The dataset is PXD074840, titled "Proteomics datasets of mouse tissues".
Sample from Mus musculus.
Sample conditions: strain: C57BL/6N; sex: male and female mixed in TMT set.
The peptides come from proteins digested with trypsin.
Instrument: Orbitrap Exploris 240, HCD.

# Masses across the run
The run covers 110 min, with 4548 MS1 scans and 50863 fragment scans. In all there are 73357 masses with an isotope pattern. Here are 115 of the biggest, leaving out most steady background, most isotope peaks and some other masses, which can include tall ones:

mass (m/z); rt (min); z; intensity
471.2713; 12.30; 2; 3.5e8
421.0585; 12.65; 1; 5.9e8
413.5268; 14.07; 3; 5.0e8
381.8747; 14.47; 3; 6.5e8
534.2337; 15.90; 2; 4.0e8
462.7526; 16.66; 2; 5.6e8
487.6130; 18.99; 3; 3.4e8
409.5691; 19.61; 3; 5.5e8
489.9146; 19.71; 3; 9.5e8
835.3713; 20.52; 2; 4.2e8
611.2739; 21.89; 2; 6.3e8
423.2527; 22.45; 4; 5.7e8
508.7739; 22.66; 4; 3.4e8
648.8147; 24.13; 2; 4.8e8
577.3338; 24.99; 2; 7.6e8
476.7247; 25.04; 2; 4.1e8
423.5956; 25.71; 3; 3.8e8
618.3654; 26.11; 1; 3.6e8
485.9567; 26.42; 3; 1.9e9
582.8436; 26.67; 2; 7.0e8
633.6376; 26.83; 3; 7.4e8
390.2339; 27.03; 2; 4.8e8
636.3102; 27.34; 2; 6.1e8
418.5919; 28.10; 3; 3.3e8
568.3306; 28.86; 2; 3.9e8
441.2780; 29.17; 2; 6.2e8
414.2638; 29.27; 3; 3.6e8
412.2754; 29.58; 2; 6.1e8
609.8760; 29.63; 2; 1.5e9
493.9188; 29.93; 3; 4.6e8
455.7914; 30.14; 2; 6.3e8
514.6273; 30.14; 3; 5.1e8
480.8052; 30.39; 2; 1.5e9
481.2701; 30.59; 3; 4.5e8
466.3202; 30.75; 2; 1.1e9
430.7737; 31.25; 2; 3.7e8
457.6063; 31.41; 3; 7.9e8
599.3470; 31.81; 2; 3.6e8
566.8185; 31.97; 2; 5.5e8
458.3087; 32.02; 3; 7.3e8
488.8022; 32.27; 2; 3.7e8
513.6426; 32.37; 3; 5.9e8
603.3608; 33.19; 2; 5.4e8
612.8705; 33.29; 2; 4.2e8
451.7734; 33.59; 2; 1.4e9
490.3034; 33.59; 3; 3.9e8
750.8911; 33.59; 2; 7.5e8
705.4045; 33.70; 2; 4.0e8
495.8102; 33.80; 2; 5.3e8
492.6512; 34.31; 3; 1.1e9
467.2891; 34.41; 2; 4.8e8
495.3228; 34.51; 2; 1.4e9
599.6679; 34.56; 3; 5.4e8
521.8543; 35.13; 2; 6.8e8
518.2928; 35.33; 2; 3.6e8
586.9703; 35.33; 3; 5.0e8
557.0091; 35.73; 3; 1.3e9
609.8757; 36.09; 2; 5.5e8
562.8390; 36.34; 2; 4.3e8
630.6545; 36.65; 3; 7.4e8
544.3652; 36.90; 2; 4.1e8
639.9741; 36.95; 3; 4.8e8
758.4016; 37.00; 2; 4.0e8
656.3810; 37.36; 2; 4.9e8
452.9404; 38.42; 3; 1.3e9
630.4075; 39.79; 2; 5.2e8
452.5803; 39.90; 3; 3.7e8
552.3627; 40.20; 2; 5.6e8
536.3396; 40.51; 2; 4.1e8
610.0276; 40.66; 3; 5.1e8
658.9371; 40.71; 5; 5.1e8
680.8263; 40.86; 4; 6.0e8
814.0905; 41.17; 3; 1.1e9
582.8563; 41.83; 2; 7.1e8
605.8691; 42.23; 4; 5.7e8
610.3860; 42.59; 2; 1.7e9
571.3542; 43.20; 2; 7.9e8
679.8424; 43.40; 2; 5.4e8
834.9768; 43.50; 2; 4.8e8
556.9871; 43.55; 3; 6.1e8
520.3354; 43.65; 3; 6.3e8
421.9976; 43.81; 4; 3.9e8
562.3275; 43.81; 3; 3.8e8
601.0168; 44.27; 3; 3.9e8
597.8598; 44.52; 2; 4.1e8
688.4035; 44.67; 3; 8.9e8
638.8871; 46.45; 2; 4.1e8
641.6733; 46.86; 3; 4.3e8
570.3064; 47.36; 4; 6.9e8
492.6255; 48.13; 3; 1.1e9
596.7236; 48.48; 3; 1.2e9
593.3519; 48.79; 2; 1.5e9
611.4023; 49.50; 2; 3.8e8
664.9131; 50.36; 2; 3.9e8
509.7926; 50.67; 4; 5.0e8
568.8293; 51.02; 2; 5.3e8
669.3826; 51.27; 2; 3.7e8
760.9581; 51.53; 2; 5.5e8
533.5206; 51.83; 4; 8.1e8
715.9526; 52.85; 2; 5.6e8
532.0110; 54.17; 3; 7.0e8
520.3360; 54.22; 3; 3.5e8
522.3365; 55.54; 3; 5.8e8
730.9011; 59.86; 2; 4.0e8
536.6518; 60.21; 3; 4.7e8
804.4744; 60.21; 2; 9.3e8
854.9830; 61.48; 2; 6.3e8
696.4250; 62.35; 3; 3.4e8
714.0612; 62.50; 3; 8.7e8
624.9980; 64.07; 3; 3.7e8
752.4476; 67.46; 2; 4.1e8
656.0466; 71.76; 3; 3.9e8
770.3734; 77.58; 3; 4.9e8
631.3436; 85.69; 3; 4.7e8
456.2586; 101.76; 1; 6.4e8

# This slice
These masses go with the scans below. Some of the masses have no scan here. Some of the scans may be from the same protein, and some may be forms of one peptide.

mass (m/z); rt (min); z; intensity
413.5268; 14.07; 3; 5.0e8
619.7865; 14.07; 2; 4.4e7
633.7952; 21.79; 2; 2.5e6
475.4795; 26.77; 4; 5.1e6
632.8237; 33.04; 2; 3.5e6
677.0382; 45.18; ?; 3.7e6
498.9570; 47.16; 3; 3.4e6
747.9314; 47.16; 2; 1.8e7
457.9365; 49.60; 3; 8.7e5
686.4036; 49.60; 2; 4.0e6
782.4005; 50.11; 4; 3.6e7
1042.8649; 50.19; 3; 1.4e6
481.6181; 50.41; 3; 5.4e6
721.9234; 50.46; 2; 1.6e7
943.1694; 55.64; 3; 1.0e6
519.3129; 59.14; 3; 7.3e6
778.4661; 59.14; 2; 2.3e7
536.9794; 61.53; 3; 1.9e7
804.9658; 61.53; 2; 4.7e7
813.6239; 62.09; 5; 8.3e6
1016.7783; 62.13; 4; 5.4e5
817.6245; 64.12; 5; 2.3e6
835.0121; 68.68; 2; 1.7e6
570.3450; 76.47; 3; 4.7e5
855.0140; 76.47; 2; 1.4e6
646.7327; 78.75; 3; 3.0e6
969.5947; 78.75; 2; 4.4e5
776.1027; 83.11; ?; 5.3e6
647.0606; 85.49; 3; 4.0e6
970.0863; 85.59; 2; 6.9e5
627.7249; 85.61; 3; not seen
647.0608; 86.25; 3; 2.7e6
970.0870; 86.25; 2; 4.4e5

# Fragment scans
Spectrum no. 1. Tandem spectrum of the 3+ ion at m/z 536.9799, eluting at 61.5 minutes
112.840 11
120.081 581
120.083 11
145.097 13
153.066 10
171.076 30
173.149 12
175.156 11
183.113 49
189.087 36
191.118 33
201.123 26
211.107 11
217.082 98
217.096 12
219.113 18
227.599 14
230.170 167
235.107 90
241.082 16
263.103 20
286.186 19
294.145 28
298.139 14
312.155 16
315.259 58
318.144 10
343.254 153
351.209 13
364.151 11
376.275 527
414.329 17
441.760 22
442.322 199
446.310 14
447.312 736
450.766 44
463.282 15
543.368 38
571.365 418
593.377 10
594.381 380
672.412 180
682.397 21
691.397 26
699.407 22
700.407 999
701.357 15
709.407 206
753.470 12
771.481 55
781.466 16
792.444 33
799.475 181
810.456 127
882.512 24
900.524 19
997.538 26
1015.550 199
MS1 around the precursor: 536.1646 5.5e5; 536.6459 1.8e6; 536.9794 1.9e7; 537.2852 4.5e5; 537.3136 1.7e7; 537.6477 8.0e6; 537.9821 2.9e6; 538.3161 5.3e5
Peak identities:
mz,ion
376.275,y1 +K(tmt)
447.312,y2 +A
594.381,y3 +F
709.407,y4 +D
810.456,y5 +T
343.254,b1 +(tmt)-L
442.322,b2 +V
571.365,b3 +Q(deam)
700.407,b4 +E
799.475,b5 +V
900.524,b6 +T
1015.550,b7 +D
691.397,y4-H2O
792.444,y5-H2O
682.397,b4-H2O
781.466,b5-H2O
882.512,b6-H2O
997.538,b7-H2O
315.259,a1
414.329,a2
543.368,a3
672.412,a4
771.481,a5
183.113,internal VT-H2O
189.087,internal TD-CO
191.118,internal FA-CO
201.123,internal VT
217.082,internal TD
219.113,internal FA
235.107,internal DF-CO
263.103,internal DF
364.151,internal TDF
120.081,immonium F
230.170,tag ion
Likeliest peptide: (tmt)-LVQ(deam)EVTDFAK(tmt) 99%
Source protein: Albumin (Alb, P07724)

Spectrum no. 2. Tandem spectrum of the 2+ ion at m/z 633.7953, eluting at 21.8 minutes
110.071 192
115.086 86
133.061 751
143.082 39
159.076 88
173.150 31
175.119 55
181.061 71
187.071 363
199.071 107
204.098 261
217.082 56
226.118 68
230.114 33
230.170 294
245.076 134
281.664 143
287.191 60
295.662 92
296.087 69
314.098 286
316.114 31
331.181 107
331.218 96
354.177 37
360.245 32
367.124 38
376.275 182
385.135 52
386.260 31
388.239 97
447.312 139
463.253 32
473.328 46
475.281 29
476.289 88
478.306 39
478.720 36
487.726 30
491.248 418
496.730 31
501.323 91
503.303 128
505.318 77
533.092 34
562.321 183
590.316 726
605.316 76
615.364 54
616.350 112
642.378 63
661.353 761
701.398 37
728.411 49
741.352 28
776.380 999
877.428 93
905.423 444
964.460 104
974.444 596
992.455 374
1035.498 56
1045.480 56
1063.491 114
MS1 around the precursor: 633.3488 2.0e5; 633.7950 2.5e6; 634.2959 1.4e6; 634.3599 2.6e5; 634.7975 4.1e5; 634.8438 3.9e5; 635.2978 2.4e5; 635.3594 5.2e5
Peak identities:
mz,ion
133.061,y1 +N
204.098,y2 +A
331.218,b1 +(tmt)-T
491.248,b2 +C(cam)
590.316,b3 +V
661.353,b4 +A
776.380,b5 +D
905.423,b6 +E
992.455,b7 +S
1063.491,b8 +A
187.071,y2-NH3
974.444,b7-H2O
1045.480,b8-H2O
463.253,a2
562.321,a3
877.428,a6
964.460,a7
1035.498,a8
115.086,internal AA-CO
143.082,internal AA
159.076,internal SA
199.071,internal ES-H2O
217.082,internal ES
230.114,internal SAA
245.076,internal DE
316.114,internal ADE
230.170,tag ion
Likeliest peptide: (tmt)-TC(cam)VADESAAN 99%
Source protein: Albumin (Alb, P07724)

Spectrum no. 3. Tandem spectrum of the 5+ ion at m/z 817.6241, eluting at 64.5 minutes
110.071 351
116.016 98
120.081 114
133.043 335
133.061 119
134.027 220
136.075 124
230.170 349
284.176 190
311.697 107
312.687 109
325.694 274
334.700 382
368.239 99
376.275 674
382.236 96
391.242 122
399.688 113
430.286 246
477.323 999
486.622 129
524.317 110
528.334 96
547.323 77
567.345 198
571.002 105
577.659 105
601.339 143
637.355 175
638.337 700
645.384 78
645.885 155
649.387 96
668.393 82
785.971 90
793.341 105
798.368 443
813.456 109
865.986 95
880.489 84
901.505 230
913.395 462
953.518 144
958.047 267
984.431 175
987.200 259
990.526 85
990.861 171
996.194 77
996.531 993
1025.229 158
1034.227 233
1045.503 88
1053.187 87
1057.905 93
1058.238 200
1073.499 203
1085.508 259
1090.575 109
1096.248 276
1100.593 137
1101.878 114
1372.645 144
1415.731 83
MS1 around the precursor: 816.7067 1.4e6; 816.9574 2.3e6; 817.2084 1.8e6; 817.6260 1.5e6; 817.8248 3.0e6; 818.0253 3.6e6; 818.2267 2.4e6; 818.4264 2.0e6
Peak identities: nothing assigned
Likeliest peptide: no peptide assigned

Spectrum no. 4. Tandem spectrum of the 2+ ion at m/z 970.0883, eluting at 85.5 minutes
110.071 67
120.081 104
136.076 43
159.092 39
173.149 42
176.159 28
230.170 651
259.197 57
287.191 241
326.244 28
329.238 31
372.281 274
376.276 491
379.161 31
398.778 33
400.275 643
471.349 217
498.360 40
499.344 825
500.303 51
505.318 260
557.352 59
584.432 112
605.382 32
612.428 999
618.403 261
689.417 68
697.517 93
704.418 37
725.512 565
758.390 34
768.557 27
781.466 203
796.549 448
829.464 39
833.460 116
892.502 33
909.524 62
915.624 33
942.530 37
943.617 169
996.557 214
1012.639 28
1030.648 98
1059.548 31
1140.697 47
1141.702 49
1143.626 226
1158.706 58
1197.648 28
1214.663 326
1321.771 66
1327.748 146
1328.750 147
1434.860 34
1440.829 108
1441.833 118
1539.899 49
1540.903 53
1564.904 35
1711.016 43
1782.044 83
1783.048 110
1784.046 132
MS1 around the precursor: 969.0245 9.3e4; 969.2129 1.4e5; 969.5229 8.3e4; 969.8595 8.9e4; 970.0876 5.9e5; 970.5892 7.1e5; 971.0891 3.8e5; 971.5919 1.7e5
Peak identities:
mz,ion
376.276,y1 +K(tmt)
505.318,y2 +Q(deam)
618.403,y3 +L
781.466,y4 +Y
909.524,y5 +Q
996.557,y6 +S
1143.626,y7 +F
1214.663,y8 +A
1327.748,y9 +I
1440.829,y10 +L
1539.899,y11 +V
287.191,b1 +(tmt)-G
400.275,b2 +L
499.344,b3 +V
612.428,b4 +L
725.512,b5 +I
796.549,b6 +A
943.617,b7 +F
1030.648,b8 +S
1158.706,b9 +Q
1321.771,b10 +Y
1434.860,b11 +L
892.502,y5-NH3
1012.639,b8-H2O
1140.697,b9-H2O
259.197,a1
372.281,a2
471.349,a3
584.432,a4
697.517,a5
768.557,a6
915.624,a7
326.244,internal LVL
379.161,internal SQY
120.081,immonium F
136.076,immonium Y
230.170,tag ion
1141.702,b9-H2O isotope
1328.750,y9 isotope
1441.833,y10 isotope
1540.903,y11 isotope
Likeliest peptide: (tmt)-GLVLIAFSQYLQ(deam)K(tmt) 99%
Source protein: Albumin (Alb, P07724)

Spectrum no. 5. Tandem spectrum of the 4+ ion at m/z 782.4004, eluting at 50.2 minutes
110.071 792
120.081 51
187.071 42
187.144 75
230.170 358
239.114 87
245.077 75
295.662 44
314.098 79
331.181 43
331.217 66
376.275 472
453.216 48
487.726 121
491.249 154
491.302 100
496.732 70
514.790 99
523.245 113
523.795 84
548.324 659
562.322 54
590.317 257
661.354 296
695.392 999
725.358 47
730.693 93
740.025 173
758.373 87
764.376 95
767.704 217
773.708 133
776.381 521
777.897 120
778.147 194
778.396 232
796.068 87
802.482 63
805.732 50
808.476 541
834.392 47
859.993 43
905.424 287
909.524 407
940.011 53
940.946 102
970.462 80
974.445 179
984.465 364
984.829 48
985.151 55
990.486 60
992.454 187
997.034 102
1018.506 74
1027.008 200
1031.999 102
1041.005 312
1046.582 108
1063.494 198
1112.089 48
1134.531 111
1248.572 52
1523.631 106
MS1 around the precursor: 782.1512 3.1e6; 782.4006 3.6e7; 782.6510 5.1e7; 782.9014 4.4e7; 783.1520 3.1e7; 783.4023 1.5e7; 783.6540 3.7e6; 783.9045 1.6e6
Relative to scan 2, the neutral mass is about 1860.00 Da heavier. Shared peaks include that scan's b1, b2, b3, b4, b5, b6, b7 and b8.
Peak identities:
mz,ion
376.275,y1 +K(tmt)
491.302,y2 +D
548.324,y3 +G
695.392,y4 +F
808.476,y5 +L
909.524,y6 +T
1046.582,y7 +H
523.795,y7++
802.482,y10++ +K(tmt)SL
859.993,y11++ +D
940.011,y12++ +C(cam)
997.034,y13++ +N
331.217,b1 +(tmt)-T
491.249,b2 +C(cam)
590.317,b3 +V
661.354,b4 +A
776.381,b5 +D
905.424,b6 +E
992.454,b7 +S
1063.494,b8 +A
1134.531,b9 +A
1248.572,b10 +N
1523.631,b12 +C(cam)D
940.946,b13++ +K(tmt)
984.465,b14++ +S
1041.005,b15++ +L
740.025,b16+++ +H
773.708,b17+++ +T
514.790,y7-H2O++
758.373,b5-H2O
974.445,b7-H2O
1031.999,b15-H2O++
562.322,a3
777.897,parent-H2O++++
778.147,parent-NH3++++
187.071,internal AD
239.114,internal HT
245.077,internal DE
110.071,immonium H
120.081,immonium F
230.170,tag ion
778.396,parent-NH3++++ isotope
Likeliest peptide: (tmt)-TC(cam)VADESAANC(cam)DK(tmt)SLHTLFGDK(tmt) 99%
Source protein: Albumin (Alb, P07724)

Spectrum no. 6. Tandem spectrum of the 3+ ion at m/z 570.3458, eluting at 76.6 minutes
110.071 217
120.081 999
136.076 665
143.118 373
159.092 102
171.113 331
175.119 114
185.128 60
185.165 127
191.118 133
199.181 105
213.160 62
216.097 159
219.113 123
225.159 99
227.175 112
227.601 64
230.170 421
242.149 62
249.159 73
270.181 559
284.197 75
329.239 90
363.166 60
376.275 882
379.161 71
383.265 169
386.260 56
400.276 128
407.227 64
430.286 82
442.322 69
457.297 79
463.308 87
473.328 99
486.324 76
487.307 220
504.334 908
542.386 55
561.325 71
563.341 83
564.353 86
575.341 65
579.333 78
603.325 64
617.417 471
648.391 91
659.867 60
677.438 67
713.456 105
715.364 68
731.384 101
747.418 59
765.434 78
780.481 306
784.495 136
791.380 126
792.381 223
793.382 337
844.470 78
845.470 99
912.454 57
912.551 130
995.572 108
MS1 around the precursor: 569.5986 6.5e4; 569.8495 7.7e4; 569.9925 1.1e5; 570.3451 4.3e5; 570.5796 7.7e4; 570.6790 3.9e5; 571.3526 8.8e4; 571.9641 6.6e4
Peak identities:
mz,ion
376.275,y1 +K(tmt)
504.334,y2 +Q
617.417,y3 +L
780.481,y4 +Y
995.572,y6 +SQ
171.113,b2 +GL
270.181,b3 +V
383.265,b4 +L
486.324,y2-H2O
487.307,y2-NH3
143.118,a2
185.128,internal IA
185.165,internal LV-CO
191.118,internal AF-CO
199.181,internal LI-CO
213.160,internal LV
216.097,internal SQ
219.113,internal AF
227.175,internal LI
242.149,internal LQ
363.166,internal FSQ
379.161,internal SQY
120.081,immonium F
136.076,immonium Y
230.170,tag ion
Likeliest peptide: GLVLIAFSQYLQK(tmt) 99%
Source protein: Albumin (Alb, P07724)

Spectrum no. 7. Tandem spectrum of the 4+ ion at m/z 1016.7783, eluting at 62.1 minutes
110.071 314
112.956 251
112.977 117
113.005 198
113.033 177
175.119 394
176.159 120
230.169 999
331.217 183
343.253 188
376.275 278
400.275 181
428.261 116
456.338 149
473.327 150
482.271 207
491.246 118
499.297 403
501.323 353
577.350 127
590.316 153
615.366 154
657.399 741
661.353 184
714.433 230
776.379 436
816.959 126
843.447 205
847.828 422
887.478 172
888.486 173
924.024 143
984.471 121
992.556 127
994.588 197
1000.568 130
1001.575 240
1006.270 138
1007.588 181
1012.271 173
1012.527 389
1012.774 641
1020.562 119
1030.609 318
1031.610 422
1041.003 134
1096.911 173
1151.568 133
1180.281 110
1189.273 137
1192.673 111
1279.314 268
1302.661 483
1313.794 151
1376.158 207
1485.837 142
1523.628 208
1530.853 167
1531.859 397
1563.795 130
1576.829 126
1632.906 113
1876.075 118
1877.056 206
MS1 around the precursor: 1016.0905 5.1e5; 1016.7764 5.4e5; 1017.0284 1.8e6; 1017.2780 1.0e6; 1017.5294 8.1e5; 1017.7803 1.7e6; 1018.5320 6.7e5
Against scan 5, this peptide measures about 937.51 Da heavier. The peaks in common include scan 5's b1, b2, b3, b4, b5, b12, b14++ and b15++. Shifted by that mass, divided by the ion's charge: that scan's y1 to 1313.794 (y9 here), y3 to 1485.837 (y11 here), y4 to 1632.906 (y12 here), y7++ to 992.556 (y15++ here).
Peak identities:
mz,ion
175.119,y1 +R
499.297,y4 +PNL
843.447,y7 +C(cam)AI
1313.794,y9 +K(tmt)L
657.399,y9++
1485.837,y11 +GD
1632.906,y12 +F
816.959,y12++
924.024,y14++ +TL
992.556,y15++ +H
847.828,y18+++ +K(tmt)SL
1096.911,y25+++
331.217,b1 +(tmt)-T
491.246,b2 +C(cam)
590.316,b3 +V
661.353,b4 +A
776.379,b5 +D
1523.628,b12
984.471,b14++ +K(tmt)S
1041.003,b15++ +L
1376.158,b21++
1151.568,b25+++
1189.273,b26+++ +I
482.271,y4-NH3
1012.271,parent-H2O++++
1012.527,parent-NH3++++
110.071,immonium H
230.169,tag ion
1012.774,parent-NH3++++ isotope
Likeliest peptide: (tmt)-TC(cam)VADESAANC(cam)DK(tmt)SLHTLFGDK(tmt)LC(cam)AIPNLR 99%
Source protein: Albumin (Alb, P07724)

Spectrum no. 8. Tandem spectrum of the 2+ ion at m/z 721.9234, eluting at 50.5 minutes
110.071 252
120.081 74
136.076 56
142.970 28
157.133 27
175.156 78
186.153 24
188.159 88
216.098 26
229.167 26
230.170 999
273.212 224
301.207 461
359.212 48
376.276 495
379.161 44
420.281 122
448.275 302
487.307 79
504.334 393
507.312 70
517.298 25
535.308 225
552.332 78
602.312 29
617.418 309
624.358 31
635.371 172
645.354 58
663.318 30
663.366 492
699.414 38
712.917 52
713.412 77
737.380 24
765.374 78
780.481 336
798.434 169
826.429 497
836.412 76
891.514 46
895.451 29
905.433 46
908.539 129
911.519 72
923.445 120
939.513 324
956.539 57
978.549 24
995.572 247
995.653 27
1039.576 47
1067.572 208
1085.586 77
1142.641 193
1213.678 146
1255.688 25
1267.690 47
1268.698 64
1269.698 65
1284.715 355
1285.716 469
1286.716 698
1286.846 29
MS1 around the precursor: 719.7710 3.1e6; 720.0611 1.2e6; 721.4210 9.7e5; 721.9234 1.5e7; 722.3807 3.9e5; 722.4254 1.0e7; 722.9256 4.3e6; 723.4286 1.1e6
Relative to scan 6, the neutral mass is about 266.18 Da lighter. Shared peaks include scan 6's y1, y2, y3, y4 and y6.
Peak identities:
mz,ion
376.276,y1 +K(tmt)
504.334,y2 +Q
617.418,y3 +L
780.481,y4 +Y
908.539,y5 +Q
995.572,y6 +S
1142.641,y7 +F
301.207,b1 +(tmt)-A
448.275,b2 +F
535.308,b3 +S
663.366,b4 +Q
826.429,b5 +Y
939.513,b6 +L
1067.572,b7 +Q
487.307,y2-NH3
891.514,y5-NH3
978.549,y6-NH3
517.298,b3-H2O
645.354,b4-H2O
273.212,a1
420.281,a2
507.312,a3
635.371,a4
798.434,a5
911.519,a6
1039.576,a7
712.917,parent-H2O++
713.412,parent-NH3++
216.098,internal SQ
379.161,internal SQY
120.081,immonium F
136.076,immonium Y
230.170,tag ion
Likeliest peptide: (tmt)-AFSQYLQK(tmt) 99%
Source protein: Albumin (Alb, P07724)

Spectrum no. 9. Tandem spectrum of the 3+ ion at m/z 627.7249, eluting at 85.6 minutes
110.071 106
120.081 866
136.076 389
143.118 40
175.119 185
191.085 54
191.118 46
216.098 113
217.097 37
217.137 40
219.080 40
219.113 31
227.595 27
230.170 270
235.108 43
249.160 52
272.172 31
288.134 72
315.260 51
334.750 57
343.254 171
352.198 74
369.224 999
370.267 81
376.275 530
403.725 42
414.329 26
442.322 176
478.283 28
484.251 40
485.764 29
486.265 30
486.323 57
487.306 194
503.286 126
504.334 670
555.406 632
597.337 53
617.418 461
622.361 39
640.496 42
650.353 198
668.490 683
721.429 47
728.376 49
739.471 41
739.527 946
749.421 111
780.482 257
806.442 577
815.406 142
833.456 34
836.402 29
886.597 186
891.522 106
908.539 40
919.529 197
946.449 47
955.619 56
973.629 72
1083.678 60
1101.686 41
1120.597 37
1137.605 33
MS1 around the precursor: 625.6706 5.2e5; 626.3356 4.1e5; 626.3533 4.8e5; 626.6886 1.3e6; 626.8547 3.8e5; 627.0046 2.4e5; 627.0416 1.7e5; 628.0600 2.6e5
Against scan 6, the neutral mass is about 172.14 Da heavier. Recurring here: scan 6's y1, y2, y3 and y4. Moved by the same mass: that scan's b2 to 343.254 (b1 here), b3 to 442.322 (b2 here), b4 to 555.406 (b3 here).
Peak identities:
mz,ion
376.275,y1 +K(tmt)
504.334,y2 +Q
617.418,y3 +L
780.482,y4 +Y
908.539,y5 +Q
343.254,b1 +(tmt)-L
442.322,b2 +V
555.406,b3 +L
668.490,b4 +I
739.527,b5 +A
886.597,b6 +F
973.629,b7 +S
1101.686,b8 +Q
486.323,y2-H2O
487.306,y2-NH3
955.619,b7-H2O
1083.678,b8-H2O
315.260,a1
414.329,a2
640.496,a4
191.118,internal AF-CO
216.098,internal SQ
217.097,internal FS-H2O
219.113,internal AF
235.108,internal FS
120.081,immonium F
136.076,immonium Y
230.170,tag ion
Likeliest peptide: (tmt)-LVLIAFSQYLQK(tmt) 99%
Source protein: Albumin (Alb, P07724)

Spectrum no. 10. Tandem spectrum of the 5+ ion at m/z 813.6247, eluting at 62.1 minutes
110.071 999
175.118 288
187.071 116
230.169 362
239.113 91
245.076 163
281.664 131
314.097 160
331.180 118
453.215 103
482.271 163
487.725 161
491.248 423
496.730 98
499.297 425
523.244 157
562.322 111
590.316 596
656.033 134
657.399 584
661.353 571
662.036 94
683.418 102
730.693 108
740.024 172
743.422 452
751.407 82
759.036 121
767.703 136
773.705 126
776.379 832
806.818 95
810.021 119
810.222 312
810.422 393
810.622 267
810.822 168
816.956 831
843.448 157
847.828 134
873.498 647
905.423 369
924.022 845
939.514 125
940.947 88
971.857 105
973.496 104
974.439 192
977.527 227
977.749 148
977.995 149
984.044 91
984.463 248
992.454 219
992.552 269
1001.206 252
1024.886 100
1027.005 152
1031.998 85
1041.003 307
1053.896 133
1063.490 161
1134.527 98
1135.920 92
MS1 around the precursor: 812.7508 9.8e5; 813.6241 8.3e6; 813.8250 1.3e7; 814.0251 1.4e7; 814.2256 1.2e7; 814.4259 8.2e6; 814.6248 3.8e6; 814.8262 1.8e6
The same neutral mass as scan 7, at another charge and at about the same time. Recurring here: that scan's y1, y4, y7, y9++, y12++, y14++, y15++ and y18+++.
Peak identities:
mz,ion
175.118,y1 +R
499.297,y4 +PNL
683.418,y6 +AI
843.448,y7 +C(cam)
657.399,y9++ +K(tmt)L
743.422,y11++ +GD
816.956,y12++ +F
873.498,y13++ +L
924.022,y14++ +T
992.552,y15++ +H
662.036,y15+++
847.828,y18+++ +K(tmt)SL
939.514,y20+++ +C(cam)D
977.527,y21+++ +N
1001.206,y22+++ +A
1024.886,y23+++ +A
1053.896,y24+++ +S
491.248,b2 +(tmt)-TC(cam)
590.316,b3 +V
661.353,b4 +A
776.379,b5 +D
905.423,b6 +E
992.454,b7 +S
1063.490,b8 +A
1134.527,b9 +A
940.947,b13++
984.463,b14++ +S
1041.003,b15++ +L
740.024,b16+++ +H
773.705,b17+++ +T
482.271,y4-NH3
984.044,y15-NH3++
974.439,b7-H2O
1031.998,b15-H2O++
562.322,a3
810.021,parent-H2O^5
810.222,parent-NH3^5
187.071,internal AD
239.113,internal HT
245.076,internal DE
110.071,immonium H
230.169,tag ion
810.422,parent-NH3^5 isotope
810.622,parent-NH3^5 2nd isotope
810.822,parent-NH3^5 3rd isotope
Likeliest peptide: (tmt)-TC(cam)VADESAANC(cam)DK(tmt)SLHTLFGDK(tmt)LC(cam)AIPNLR 99%
Source protein: Albumin (Alb, P07724)

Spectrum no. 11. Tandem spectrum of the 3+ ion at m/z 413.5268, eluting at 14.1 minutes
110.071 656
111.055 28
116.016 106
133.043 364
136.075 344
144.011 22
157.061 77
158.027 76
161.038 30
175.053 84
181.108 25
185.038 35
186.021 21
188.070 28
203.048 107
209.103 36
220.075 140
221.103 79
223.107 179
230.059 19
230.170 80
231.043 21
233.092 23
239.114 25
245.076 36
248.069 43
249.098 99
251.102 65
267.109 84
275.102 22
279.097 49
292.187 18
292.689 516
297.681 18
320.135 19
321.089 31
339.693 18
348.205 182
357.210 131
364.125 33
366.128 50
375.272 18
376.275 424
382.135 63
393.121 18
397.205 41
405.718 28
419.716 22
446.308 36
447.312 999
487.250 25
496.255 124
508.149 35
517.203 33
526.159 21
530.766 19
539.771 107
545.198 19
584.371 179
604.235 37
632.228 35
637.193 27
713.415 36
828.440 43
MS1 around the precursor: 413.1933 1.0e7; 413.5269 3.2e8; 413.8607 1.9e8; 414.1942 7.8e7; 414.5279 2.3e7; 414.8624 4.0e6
Peak identities:
mz,ion
376.275,y1 +K(tmt)
447.312,y2 +A
584.371,y3 +H
292.689,y3++
713.415,y4 +E
357.210,y4++
828.440,y5 +D
496.255,y6++ +Y
539.771,y7++ +S
248.069,b2 +C(cam)S
526.159,b4 +YD
348.205,y4-H2O++
405.718,y5-H2O++
487.250,y6-H2O++
530.766,y7-H2O++
230.059,b2-H2O
393.121,b3-H2O
508.149,b4-H2O
637.193,b5-H2O
133.043,a1
220.075,a2
181.108,internal HA-CO
209.103,internal HA
223.107,internal SY-CO
233.092,internal SY-H2O
239.114,internal EH-CO
245.076,internal DE
249.098,internal EH-H2O
251.102,internal SY
267.109,internal EH
279.097,internal YD
364.125,internal DEH-H2O
366.128,internal SYD
382.135,internal DEH
545.198,internal YDEH
110.071,immonium H
136.075,immonium Y
230.170,tag ion
Likeliest peptide: C(cam)SYDEHAK(tmt) 99%
Source protein: Albumin (Alb, P07724)

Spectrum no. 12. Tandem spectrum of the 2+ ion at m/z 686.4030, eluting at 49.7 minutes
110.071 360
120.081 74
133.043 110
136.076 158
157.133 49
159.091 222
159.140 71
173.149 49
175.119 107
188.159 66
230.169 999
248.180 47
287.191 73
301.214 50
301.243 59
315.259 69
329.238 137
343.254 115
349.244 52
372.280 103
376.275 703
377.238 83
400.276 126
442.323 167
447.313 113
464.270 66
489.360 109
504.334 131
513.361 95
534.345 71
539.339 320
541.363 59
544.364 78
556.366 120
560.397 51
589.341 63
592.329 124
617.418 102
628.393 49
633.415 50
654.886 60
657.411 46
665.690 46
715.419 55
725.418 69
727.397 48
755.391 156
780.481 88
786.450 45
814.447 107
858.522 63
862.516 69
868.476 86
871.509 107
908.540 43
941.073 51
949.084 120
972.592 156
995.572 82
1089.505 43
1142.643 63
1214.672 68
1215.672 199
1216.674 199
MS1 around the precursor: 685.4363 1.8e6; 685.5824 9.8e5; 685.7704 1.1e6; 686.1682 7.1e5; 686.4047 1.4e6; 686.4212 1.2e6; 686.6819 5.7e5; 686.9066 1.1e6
Against scan 8, the neutral mass is about 71.04 Da lighter. The peaks in common include that scan's y1, y2, y3, y4, y5 and y6. Moved by the same mass: that scan's b2 to 377.238 (b1 here), b3 to 464.270 (b2 here), b4 to 592.329 (b3 here), b5 to 755.391 (b4 here), b6 to 868.476 (b5 here).
Peak identities:
mz,ion
376.275,y1 +K(tmt)
504.334,y2 +Q
617.418,y3 +L
780.481,y4 +Y
908.540,y5 +Q
995.572,y6 +S
377.238,b1 +(tmt)-F
464.270,b2 +S
592.329,b3 +Q
755.391,b4 +Y
868.476,b5 +L
349.244,a1
727.397,a4
120.081,immonium F
136.076,immonium Y
230.169,tag ion
Likeliest peptide: (tmt)-FSQYLQK(tmt) 99%
Source protein: Albumin (Alb, P07724)

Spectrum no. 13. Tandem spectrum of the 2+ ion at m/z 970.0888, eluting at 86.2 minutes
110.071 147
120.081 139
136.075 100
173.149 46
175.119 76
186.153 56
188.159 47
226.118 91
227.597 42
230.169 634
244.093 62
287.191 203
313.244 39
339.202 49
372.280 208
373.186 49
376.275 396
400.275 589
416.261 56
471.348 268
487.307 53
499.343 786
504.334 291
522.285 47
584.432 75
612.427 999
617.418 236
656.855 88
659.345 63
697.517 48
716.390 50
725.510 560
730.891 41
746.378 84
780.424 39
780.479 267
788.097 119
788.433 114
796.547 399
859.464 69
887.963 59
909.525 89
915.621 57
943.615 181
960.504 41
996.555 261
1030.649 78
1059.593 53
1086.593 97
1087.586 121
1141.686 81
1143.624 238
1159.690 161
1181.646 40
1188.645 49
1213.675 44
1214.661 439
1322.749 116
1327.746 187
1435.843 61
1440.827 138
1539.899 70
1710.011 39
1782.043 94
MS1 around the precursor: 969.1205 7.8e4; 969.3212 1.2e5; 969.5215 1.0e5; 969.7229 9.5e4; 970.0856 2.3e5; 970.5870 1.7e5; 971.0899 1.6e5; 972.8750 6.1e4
Same precursor as scan 4. A modification may sit on another residue here, which would move the fragments between the two sites. The peaks in common include that scan's y1, y5, y6, y7, y8, y9, y10 and y11.
Peak identities:
mz,ion
376.275,y1 +K(tmt)
504.334,y2 +Q
617.418,y3 +L
780.479,y4 +Y
909.525,y5 +Q(deam)
996.555,y6 +S
1143.624,y7 +F
1214.661,y8 +A
1327.746,y9 +I
1440.827,y10 +L
1539.899,y11 +V
287.191,b1 +(tmt)-G
400.275,b2 +L
499.343,b3 +V
612.427,b4 +L
725.510,b5 +I
796.547,b6 +A
943.615,b7 +F
1030.649,b8 +S
1159.690,b9 +Q(deam)
1322.749,b10 +Y
1435.843,b11 +L
487.307,y2-NH3
1141.686,b9-H2O
372.280,a2
471.348,a3
584.432,a4
697.517,a5
915.621,a7
120.081,immonium F
136.075,immonium Y
230.169,tag ion
Likeliest peptide: (tmt)-GLVLIAFSQ(deam)YLQK(tmt) 99%
Source protein: Albumin (Alb, P07724)

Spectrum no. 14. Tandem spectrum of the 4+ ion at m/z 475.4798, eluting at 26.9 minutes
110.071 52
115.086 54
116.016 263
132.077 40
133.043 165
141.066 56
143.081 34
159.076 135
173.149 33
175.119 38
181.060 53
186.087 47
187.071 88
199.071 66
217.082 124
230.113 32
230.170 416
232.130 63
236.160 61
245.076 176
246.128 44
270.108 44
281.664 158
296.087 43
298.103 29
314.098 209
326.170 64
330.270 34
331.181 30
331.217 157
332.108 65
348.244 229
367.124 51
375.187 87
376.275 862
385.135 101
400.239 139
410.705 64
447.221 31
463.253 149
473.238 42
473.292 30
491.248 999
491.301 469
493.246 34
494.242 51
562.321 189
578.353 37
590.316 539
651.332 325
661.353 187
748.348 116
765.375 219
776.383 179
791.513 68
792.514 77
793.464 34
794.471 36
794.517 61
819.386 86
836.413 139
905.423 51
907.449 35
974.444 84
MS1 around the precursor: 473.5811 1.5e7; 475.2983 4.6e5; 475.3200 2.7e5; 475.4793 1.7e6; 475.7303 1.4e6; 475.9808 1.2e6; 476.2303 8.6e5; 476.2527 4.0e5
Against scan 2, the neutral mass is about 632.31 Da heavier. The peaks in common include that scan's b1, b2, b3, b4, b5 and b6. Moved by the same mass: scan 2's y1 to 765.375 (y4 here), y2 to 836.413 (y5 here).
Peak identities:
mz,ion
376.275,y1 +K(tmt)
491.301,y2 +D
651.332,y3 +C(cam)
326.170,y3++
765.375,y4 +N
836.413,y5 +A
907.449,y6 +A
331.217,b1 +(tmt)-T
491.248,b2 +C(cam)
590.316,b3 +V
661.353,b4 +A
776.383,b5 +D
905.423,b6 +E
473.292,y2-H2O
748.348,y4-NH3
819.386,y5-NH3
473.238,b2-H2O
974.444,b7-H2O
463.253,a2
562.321,a3
115.086,internal AA-CO
141.066,internal SA-H2O
143.081,internal AA
159.076,internal SA
186.087,internal AN
187.071,internal AD
199.071,internal ES-H2O
217.082,internal ES
230.113,internal SAA
245.076,internal DE
314.098,internal DES-H2O
332.108,internal DES
133.043,immonium C(cam)
230.170,tag ion
Likeliest peptide: (tmt)-TC(cam)VADESAANC(cam)DK(tmt) 99%
Source protein: Albumin (Alb, P07724)

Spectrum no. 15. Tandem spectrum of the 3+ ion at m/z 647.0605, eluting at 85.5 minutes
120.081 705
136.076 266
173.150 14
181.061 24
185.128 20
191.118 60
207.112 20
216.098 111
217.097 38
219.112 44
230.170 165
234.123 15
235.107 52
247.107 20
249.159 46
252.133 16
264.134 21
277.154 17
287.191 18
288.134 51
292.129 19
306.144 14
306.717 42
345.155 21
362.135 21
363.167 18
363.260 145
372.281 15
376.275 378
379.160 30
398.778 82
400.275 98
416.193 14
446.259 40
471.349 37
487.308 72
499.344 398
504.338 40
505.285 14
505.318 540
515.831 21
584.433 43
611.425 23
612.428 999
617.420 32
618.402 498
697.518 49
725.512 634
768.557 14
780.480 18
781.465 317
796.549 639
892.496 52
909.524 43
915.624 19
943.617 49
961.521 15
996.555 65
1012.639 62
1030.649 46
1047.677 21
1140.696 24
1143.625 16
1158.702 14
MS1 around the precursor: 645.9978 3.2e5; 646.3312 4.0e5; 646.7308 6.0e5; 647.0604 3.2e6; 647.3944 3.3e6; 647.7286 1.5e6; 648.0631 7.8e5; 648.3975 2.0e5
Same neutral mass as scan 4, in a different charge state and at about the same time. Recurring here: scan 4's b9, y1, y2, y3, y4, y5, y6 and y7.
Peak identities:
mz,ion
376.275,y1 +K(tmt)
505.318,y2 +Q(deam)
618.402,y3 +L
781.465,y4 +Y
909.524,y5 +Q
996.555,y6 +S
1143.625,y7 +F
287.191,b1 +(tmt)-G
400.275,b2 +L
499.344,b3 +V
612.428,b4 +L
725.512,b5 +I
796.549,b6 +A
943.617,b7 +F
1030.649,b8 +S
1158.702,b9 +Q
487.308,y2-H2O
892.496,y5-NH3
1012.639,b8-H2O
1140.696,b9-H2O
372.281,a2
471.349,a3
584.433,a4
697.518,a5
768.557,a6
915.624,a7
185.128,internal IA
191.118,internal AF-CO
207.112,internal FS-CO
216.098,internal SQ
217.097,internal FS-H2O
219.112,internal AF
235.107,internal FS
249.159,internal YL-CO
264.134,internal QY-CO
277.154,internal YL
288.134,internal AFS-H2O
292.129,internal QY
306.144,internal AFS
345.155,internal FSQ-H2O
363.167,internal FSQ
379.160,internal SQY
120.081,immonium F
136.076,immonium Y
230.170,tag ion
Likeliest peptide: (tmt)-GLVLIAFSQYLQ(deam)K(tmt) 99%
Source protein: Albumin (Alb, P07724)

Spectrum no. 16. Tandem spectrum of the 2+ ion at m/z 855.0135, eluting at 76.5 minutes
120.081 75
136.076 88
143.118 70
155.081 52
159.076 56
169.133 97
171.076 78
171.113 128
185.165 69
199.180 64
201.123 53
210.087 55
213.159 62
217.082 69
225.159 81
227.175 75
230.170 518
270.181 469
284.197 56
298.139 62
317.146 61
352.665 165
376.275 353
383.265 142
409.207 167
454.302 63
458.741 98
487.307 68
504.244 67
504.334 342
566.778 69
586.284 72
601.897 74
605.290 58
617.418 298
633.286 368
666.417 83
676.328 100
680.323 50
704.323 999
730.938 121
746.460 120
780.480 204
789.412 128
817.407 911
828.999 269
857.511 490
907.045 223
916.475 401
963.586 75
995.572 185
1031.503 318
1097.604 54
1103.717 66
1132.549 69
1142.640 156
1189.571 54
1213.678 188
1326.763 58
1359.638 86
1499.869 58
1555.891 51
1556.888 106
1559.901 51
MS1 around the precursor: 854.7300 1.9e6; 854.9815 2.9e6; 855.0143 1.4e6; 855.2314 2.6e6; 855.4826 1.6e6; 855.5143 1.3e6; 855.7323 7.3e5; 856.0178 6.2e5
The same neutral mass as scan 6, in a different charge state and at about the same time. Recurring here: scan 6's b2, b3, b4, y1, y2, y3, y4 and y6.
Peak identities:
mz,ion
376.275,y1 +K(tmt)
504.334,y2 +Q
617.418,y3 +L
780.480,y4 +Y
995.572,y6 +SQ
1142.640,y7 +F
1213.678,y8 +A
1326.763,y9 +I
171.113,b2 +GL
270.181,b3 +V
383.265,b4 +L
487.307,y2-NH3
143.118,a2
120.081,immonium F
136.076,immonium Y
230.170,tag ion
Likeliest peptide: GLVLIAFSQYLQK(tmt) 99%
Source protein: Albumin (Alb, P07724)

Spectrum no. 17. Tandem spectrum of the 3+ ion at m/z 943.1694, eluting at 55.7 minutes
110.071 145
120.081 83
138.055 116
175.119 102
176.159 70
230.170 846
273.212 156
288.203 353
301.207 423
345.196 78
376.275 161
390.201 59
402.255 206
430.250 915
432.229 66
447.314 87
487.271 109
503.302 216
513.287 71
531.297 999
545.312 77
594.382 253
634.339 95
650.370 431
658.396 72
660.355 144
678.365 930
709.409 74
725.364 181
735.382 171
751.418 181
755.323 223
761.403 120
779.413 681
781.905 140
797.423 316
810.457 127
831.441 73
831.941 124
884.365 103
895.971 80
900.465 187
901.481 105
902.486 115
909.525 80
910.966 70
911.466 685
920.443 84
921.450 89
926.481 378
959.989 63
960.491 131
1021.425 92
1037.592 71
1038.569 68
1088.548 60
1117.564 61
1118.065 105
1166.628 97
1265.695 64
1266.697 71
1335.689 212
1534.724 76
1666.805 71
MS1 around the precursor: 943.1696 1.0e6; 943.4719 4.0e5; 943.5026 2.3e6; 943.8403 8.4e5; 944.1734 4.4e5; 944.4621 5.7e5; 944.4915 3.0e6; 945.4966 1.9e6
Against scan 1, the neutral mass is about 1218.57 Da heavier. Recurring here: scan 1's y1, y2, y3, y4 and y5.
Peak identities:
mz,ion
376.275,y1 +K(tmt)
447.314,y2 +A
594.382,y3 +F
709.409,y4 +D
810.457,y5 +T
909.525,y6 +V
1038.569,y7 +E
1166.628,y8 +Q
1265.695,y9 +V
390.201,b1 +(tmt)-C(cam)
755.323,b4 +SYD
884.365,b5 +E
1021.425,b6 +H
725.364,b8++ +AK(tmt)
781.905,b9++ +L
831.441,b10++ +V
959.989,b12++ +QE
1117.564,b15++ +VTD
110.071,immonium H
120.081,immonium F
230.170,tag ion
831.941,b10++ isotope
960.491,b12++ isotope
1118.065,b15++ isotope
1266.697,y9 isotope
Likeliest peptide: (tmt)-C(cam)SYDEHAK(tmt)LVQEVTDFAK(tmt) 99%
Source protein: Albumin (Alb, P07724)

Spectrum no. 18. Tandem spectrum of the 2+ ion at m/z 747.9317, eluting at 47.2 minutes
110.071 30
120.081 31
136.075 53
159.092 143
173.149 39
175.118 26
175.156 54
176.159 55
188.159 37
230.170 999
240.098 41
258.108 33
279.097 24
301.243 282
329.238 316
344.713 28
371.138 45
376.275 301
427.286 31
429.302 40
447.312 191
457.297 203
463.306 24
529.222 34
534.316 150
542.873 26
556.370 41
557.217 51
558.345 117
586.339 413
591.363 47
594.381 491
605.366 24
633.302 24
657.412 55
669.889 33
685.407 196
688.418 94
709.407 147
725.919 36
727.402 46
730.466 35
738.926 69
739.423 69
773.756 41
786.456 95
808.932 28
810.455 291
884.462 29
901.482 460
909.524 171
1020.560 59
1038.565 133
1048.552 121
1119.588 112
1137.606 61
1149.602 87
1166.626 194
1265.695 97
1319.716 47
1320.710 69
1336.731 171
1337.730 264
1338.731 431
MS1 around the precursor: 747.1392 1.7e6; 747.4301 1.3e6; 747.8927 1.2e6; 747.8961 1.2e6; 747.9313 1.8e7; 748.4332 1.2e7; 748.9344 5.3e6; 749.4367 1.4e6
Compared with scan 17, this peptide measures about 1332.64 Da lighter. The peaks in common include scan 17's y1, y2, y3, y4, y5, y6, y7 and y8.
Peak identities:
mz,ion
376.275,y1 +K(tmt)
447.312,y2 +A
594.381,y3 +F
709.407,y4 +D
810.455,y5 +T
909.524,y6 +V
1038.565,y7 +E
1166.626,y8 +Q
329.238,b1 +(tmt)-V
457.297,b2 +Q
586.339,b3 +E
685.407,b4 +V
786.456,b5 +T
901.482,b6 +D
1048.552,b7 +F
1119.588,b8 +A
1020.560,y7-H2O
1149.602,y8-NH3
884.462,b6-NH3
301.243,a1
429.302,a2
558.345,a3
657.412,a4
738.926,parent-H2O++
739.423,parent-NH3++
240.098,internal QE-H2O
258.108,internal QE
120.081,immonium F
230.170,tag ion
Likeliest peptide: (tmt)-VQEVTDFAK(tmt) 99%
Source protein: Albumin (Alb, P07724)

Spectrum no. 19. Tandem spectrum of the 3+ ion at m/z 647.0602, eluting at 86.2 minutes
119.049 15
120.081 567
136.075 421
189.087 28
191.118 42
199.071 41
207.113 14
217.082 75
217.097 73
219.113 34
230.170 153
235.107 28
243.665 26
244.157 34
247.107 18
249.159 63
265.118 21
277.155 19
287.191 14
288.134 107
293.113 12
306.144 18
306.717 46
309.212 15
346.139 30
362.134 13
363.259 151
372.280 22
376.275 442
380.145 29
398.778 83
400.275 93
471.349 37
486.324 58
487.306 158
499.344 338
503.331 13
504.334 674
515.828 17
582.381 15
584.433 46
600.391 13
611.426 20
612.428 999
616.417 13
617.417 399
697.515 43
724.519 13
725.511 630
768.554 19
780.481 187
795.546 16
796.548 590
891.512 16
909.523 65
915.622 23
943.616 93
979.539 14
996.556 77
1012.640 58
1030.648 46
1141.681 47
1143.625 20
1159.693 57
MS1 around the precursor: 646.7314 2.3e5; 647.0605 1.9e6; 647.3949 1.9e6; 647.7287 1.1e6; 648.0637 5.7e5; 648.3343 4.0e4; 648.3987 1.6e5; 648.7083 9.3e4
The same precursor as scan 15. A modification may sit on another residue here, which would move the fragments between the two sites. Recurring here: scan 15's b5, b6, b7, b8, y1, y5, y6 and y7.
Peak identities:
mz,ion
376.275,y1 +K(tmt)
504.334,y2 +Q
617.417,y3 +L
309.212,y3++
780.481,y4 +Y
909.523,y5 +Q(deam)
996.556,y6 +S
1143.625,y7 +F
287.191,b1 +(tmt)-G
400.275,b2 +L
499.344,b3 +V
612.428,b4 +L
725.511,b5 +I
796.548,b6 +A
943.616,b7 +F
1030.648,b8 +S
1159.693,b9 +Q(deam)
486.324,y2-H2O
487.306,y2-NH3
244.157,y2-NH3++
600.391,y3-NH3
1012.640,b8-H2O
1141.681,b9-H2O
372.280,a2
471.349,a3
584.433,a4
697.515,a5
768.554,a6
915.622,a7
189.087,internal SQ(deam)-CO
191.118,internal AF-CO
199.071,internal SQ(deam)-H2O
207.113,internal FS-CO
217.082,internal SQ(deam)
217.097,internal FS-H2O
219.113,internal AF
235.107,internal FS
249.159,internal YL-CO
265.118,internal Q(deam)Y-CO
277.155,internal YL
288.134,internal AFS-H2O
293.113,internal Q(deam)Y
306.144,internal AFS
362.134,internal SQ(deam)Y-H2O
380.145,internal SQ(deam)Y
120.081,immonium F
136.075,immonium Y
230.170,tag ion
Likeliest peptide: (tmt)-GLVLIAFSQ(deam)YLQK(tmt) 99%
Source protein: Albumin (Alb, P07724)

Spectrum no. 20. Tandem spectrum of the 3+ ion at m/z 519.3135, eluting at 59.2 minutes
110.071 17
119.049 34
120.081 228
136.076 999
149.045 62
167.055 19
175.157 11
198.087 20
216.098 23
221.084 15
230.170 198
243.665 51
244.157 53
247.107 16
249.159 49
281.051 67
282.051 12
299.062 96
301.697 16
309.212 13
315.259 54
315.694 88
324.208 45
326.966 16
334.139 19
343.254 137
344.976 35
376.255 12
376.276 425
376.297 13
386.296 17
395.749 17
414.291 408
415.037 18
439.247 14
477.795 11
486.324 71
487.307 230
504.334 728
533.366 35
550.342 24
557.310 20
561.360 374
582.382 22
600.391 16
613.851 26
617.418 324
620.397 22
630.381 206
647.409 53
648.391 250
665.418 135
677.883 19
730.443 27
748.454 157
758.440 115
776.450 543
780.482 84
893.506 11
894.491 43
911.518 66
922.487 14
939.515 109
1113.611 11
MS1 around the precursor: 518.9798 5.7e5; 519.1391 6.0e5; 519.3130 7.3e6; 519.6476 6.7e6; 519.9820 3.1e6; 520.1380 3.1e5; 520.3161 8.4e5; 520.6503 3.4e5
Against scan 8, this peptide measures about 113.09 Da heavier. The peaks in common include that scan's y1, y2, y3 and y4. Moved by the same mass: scan 8's b1 to 414.291 (b2 here), b2 to 561.360 (b3 here), b3 to 648.391 (b4 here), b4 to 776.450 (b5 here), b5 to 939.515 (b6 here).
Peak identities:
mz,ion
376.276,y1 +K(tmt)
504.334,y2 +Q
617.418,y3 +L
309.212,y3++
780.482,y4 +Y
343.254,b1 +(tmt)-I
414.291,b2 +A
561.360,b3 +F
648.391,b4 +S
776.450,b5 +Q
939.515,b6 +Y
486.324,y2-H2O
487.307,y2-NH3
244.157,y2-NH3++
600.391,y3-NH3
630.381,b4-H2O
758.440,b5-H2O
922.487,b6-NH3
315.259,a1
386.296,a2
533.366,a3
620.397,a4
748.454,a5
911.518,a6
198.087,internal SQ-H2O
216.098,internal SQ
120.081,immonium F
136.076,immonium Y
230.170,tag ion
Likeliest peptide: (tmt)-IAFSQYLQK(tmt) 99%
Source protein: Albumin (Alb, P07724)

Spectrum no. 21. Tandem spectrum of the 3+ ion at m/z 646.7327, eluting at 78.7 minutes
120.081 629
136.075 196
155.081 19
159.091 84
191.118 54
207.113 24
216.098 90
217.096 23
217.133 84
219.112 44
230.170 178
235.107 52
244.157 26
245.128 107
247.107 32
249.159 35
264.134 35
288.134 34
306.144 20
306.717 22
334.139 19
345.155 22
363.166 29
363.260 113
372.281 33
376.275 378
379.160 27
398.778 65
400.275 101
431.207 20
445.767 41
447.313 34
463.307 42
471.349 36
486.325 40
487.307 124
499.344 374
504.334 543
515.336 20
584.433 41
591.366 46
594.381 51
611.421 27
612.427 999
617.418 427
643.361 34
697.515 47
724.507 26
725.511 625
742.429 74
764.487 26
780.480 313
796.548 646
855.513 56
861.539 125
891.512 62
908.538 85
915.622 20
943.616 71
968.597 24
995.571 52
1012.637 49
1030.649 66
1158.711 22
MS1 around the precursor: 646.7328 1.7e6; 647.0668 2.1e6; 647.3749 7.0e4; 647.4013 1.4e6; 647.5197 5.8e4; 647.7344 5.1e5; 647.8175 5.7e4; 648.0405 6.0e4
Against scan 6, this peptide measures about 229.16 Da heavier. Recurring here: that scan's y1, y2, y3, y4 and y6. Shifted by that mass: that scan's b2 to 400.275, b3 to 499.344, b4 to 612.427.
Peak identities:
mz,ion
376.275,y1 +K(tmt)
504.334,y2 +Q
617.418,y3 +L
780.480,y4 +Y
908.538,y5 +Q
995.571,y6 +S
400.275,b2 +(tmt)-GL
499.344,b3 +V
612.427,b4 +L
725.511,b5 +I
796.548,b6 +A
943.616,b7 +F
1030.649,b8 +S
1158.711,b9 +Q
486.325,y2-H2O
487.307,y2-NH3
244.157,y2-NH3++
891.512,y5-NH3
1012.637,b8-H2O
372.281,a2
471.349,a3
584.433,a4
697.515,a5
915.622,a7
191.118,internal AF-CO
207.113,internal FS-CO
216.098,internal SQ
217.096,internal FS-H2O
219.112,internal AF
235.107,internal FS
288.134,internal AFS-H2O
306.144,internal AFS
345.155,internal FSQ-H2O
363.166,internal FSQ
379.160,internal SQY
120.081,immonium F
136.075,immonium Y
230.170,tag ion
Likeliest peptide: (tmt)-GLVLIAFSQYLQK(tmt) 99%
Source protein: Albumin (Alb, P07724)

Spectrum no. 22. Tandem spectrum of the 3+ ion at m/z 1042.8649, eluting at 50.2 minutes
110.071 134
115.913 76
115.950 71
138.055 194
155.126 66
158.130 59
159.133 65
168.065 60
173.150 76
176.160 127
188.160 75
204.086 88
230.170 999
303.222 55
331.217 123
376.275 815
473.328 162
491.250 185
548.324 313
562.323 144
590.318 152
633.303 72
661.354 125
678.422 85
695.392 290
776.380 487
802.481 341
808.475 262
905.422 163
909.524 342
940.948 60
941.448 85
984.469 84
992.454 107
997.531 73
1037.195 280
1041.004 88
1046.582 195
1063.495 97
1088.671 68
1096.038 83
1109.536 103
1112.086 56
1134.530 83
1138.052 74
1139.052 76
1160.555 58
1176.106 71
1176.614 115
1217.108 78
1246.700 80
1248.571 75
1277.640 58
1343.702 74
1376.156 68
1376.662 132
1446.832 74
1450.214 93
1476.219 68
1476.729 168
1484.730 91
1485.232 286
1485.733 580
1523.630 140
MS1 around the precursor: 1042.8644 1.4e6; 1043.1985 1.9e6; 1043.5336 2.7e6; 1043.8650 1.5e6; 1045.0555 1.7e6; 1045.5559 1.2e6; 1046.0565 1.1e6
The same neutral mass as scan 5, at another charge and at about the same time. Recurring here: that scan's b15++, y1, y3, y4, y5, y6, y7 and y10++.
Peak identities:
mz,ion
376.275,y1 +K(tmt)
548.324,y3 +GD
695.392,y4 +F
808.475,y5 +L
909.524,y6 +T
1046.582,y7 +H
1246.700,y9 +SL
802.481,y10++ +K(tmt)
1176.106,y17++
331.217,b1 +(tmt)-T
491.250,b2 +C(cam)
590.318,b3 +V
661.354,b4 +A
776.380,b5 +D
905.422,b6 +E
992.454,b7 +S
1063.495,b8 +A
1134.530,b9 +A
1248.571,b10 +N
1523.630,b12 +C(cam)D
940.948,b13++ +K(tmt)
984.469,b14++ +S
1041.004,b15++ +L
1109.536,b16++ +H
1376.156,b21++
303.222,a1
562.323,a3
1037.195,parent-NH3+++
110.071,immonium H
230.170,tag ion
941.448,b13++ isotope
1176.614,y17++ isotope
1376.662,b21++ isotope
Likeliest peptide: (tmt)-TC(cam)VADESAANC(cam)DK(tmt)SLHTLFGDK(tmt) 99%
Source protein: Albumin (Alb, P07724)

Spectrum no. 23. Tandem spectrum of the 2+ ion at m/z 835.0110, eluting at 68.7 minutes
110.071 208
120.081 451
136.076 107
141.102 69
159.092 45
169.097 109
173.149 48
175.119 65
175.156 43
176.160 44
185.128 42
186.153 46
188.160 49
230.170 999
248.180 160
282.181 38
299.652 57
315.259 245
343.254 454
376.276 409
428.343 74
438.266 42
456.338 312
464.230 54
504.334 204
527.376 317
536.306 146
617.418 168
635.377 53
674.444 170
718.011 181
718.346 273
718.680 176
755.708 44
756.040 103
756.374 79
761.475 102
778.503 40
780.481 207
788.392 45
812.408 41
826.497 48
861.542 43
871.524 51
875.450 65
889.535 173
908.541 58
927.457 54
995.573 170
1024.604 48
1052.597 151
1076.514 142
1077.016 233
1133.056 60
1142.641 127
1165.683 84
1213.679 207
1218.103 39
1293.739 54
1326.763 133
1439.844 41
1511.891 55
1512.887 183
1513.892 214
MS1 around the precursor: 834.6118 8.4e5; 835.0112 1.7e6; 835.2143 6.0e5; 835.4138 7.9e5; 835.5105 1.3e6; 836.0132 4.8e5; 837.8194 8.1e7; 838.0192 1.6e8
Relative to scan 16, this peptide measures about 40.01 Da lighter. Recurring here: that scan's y1, y2, y3, y4, y6, y7, y8 and y9. Moved by the same mass: that scan's b4 to 343.254 (b1 here).
Peak identities:
mz,ion
376.276,y1 +K(tmt)
504.334,y2 +Q
617.418,y3 +L
780.481,y4 +Y
908.541,y5 +Q
995.573,y6 +S
1142.641,y7 +F
1213.679,y8 +A
1326.763,y9 +I
343.254,b1 +(tmt)-L
456.338,b2 +I
527.376,b3 +A
674.444,b4 +F
761.475,b5 +S
889.535,b6 +Q
1052.597,b7 +Y
1165.683,b8 +L
1293.739,b9 +Q
871.524,b6-H2O
315.259,a1
428.343,a2
861.542,a6
1024.604,a7
826.497,parent-NH3++
185.128,internal IA
120.081,immonium F
136.076,immonium Y
230.170,tag ion
Likeliest peptide: (tmt)-LIAFSQYLQK(tmt) 99%
Source protein: Albumin (Alb, P07724)

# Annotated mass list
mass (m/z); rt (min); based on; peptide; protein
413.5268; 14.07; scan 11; C(cam)SYDEHAK(tmt); Alb
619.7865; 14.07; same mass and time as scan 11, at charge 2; C(cam)SYDEHAK(tmt); Alb
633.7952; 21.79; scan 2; (tmt)-TC(cam)VADESAAN; Alb
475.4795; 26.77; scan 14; (tmt)-TC(cam)VADESAANC(cam)DK(tmt); Alb
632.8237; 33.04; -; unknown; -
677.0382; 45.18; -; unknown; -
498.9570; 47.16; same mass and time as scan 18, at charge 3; (tmt)-VQEVTDFAK(tmt); Alb
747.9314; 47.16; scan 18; (tmt)-VQEVTDFAK(tmt); Alb
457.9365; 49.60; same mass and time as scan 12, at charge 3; (tmt)-FSQYLQK(tmt); Alb
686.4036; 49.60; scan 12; (tmt)-FSQYLQK(tmt); Alb
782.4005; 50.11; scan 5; (tmt)-TC(cam)VADESAANC(cam)DK(tmt)SLHTLFGDK(tmt); Alb
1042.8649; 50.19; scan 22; (tmt)-TC(cam)VADESAANC(cam)DK(tmt)SLHTLFGDK(tmt); Alb
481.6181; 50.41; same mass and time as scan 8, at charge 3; (tmt)-AFSQYLQK(tmt); Alb
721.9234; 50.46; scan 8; (tmt)-AFSQYLQK(tmt); Alb
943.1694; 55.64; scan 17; (tmt)-C(cam)SYDEHAK(tmt)LVQEVTDFAK(tmt); Alb
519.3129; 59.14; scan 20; (tmt)-IAFSQYLQK(tmt); Alb
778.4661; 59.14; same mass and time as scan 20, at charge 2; (tmt)-IAFSQYLQK(tmt); Alb
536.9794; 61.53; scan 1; (tmt)-LVQ(deam)EVTDFAK(tmt); Alb
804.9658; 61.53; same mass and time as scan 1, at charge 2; (tmt)-LVQ(deam)EVTDFAK(tmt); Alb
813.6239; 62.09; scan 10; (tmt)-TC(cam)VADESAANC(cam)DK(tmt)SLHTLFGDK(tmt)LC(cam)AIPNLR; Alb
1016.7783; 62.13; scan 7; (tmt)-TC(cam)VADESAANC(cam)DK(tmt)SLHTLFGDK(tmt)LC(cam)AIPNLR; Alb
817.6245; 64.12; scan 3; unknown; -
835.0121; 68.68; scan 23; (tmt)-LIAFSQYLQK(tmt); Alb
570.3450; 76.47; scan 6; GLVLIAFSQYLQK(tmt); Alb
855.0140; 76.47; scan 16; GLVLIAFSQYLQK(tmt); Alb
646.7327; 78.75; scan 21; (tmt)-GLVLIAFSQYLQK(tmt); Alb
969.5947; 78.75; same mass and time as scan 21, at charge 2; (tmt)-GLVLIAFSQYLQK(tmt); Alb
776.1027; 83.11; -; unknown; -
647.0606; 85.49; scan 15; (tmt)-GLVLIAFSQYLQ(deam)K(tmt); Alb
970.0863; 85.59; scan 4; (tmt)-GLVLIAFSQYLQ(deam)K(tmt); Alb
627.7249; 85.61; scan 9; (tmt)-LVLIAFSQYLQK(tmt); Alb
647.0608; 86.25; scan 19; (tmt)-GLVLIAFSQ(deam)YLQK(tmt); Alb
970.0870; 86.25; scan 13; (tmt)-GLVLIAFSQ(deam)YLQK(tmt); Alb

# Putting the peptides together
- Scans 1, 2, 4, 5, 6, 7, 8, 9, 10, 11, 12, 13, 14, 15, 16, 17, 18, 19, 20, 21, 22 and 23: 14 peptides of Albumin (Alb, P07724). These scans cover residues 45-105 of its 608 residues.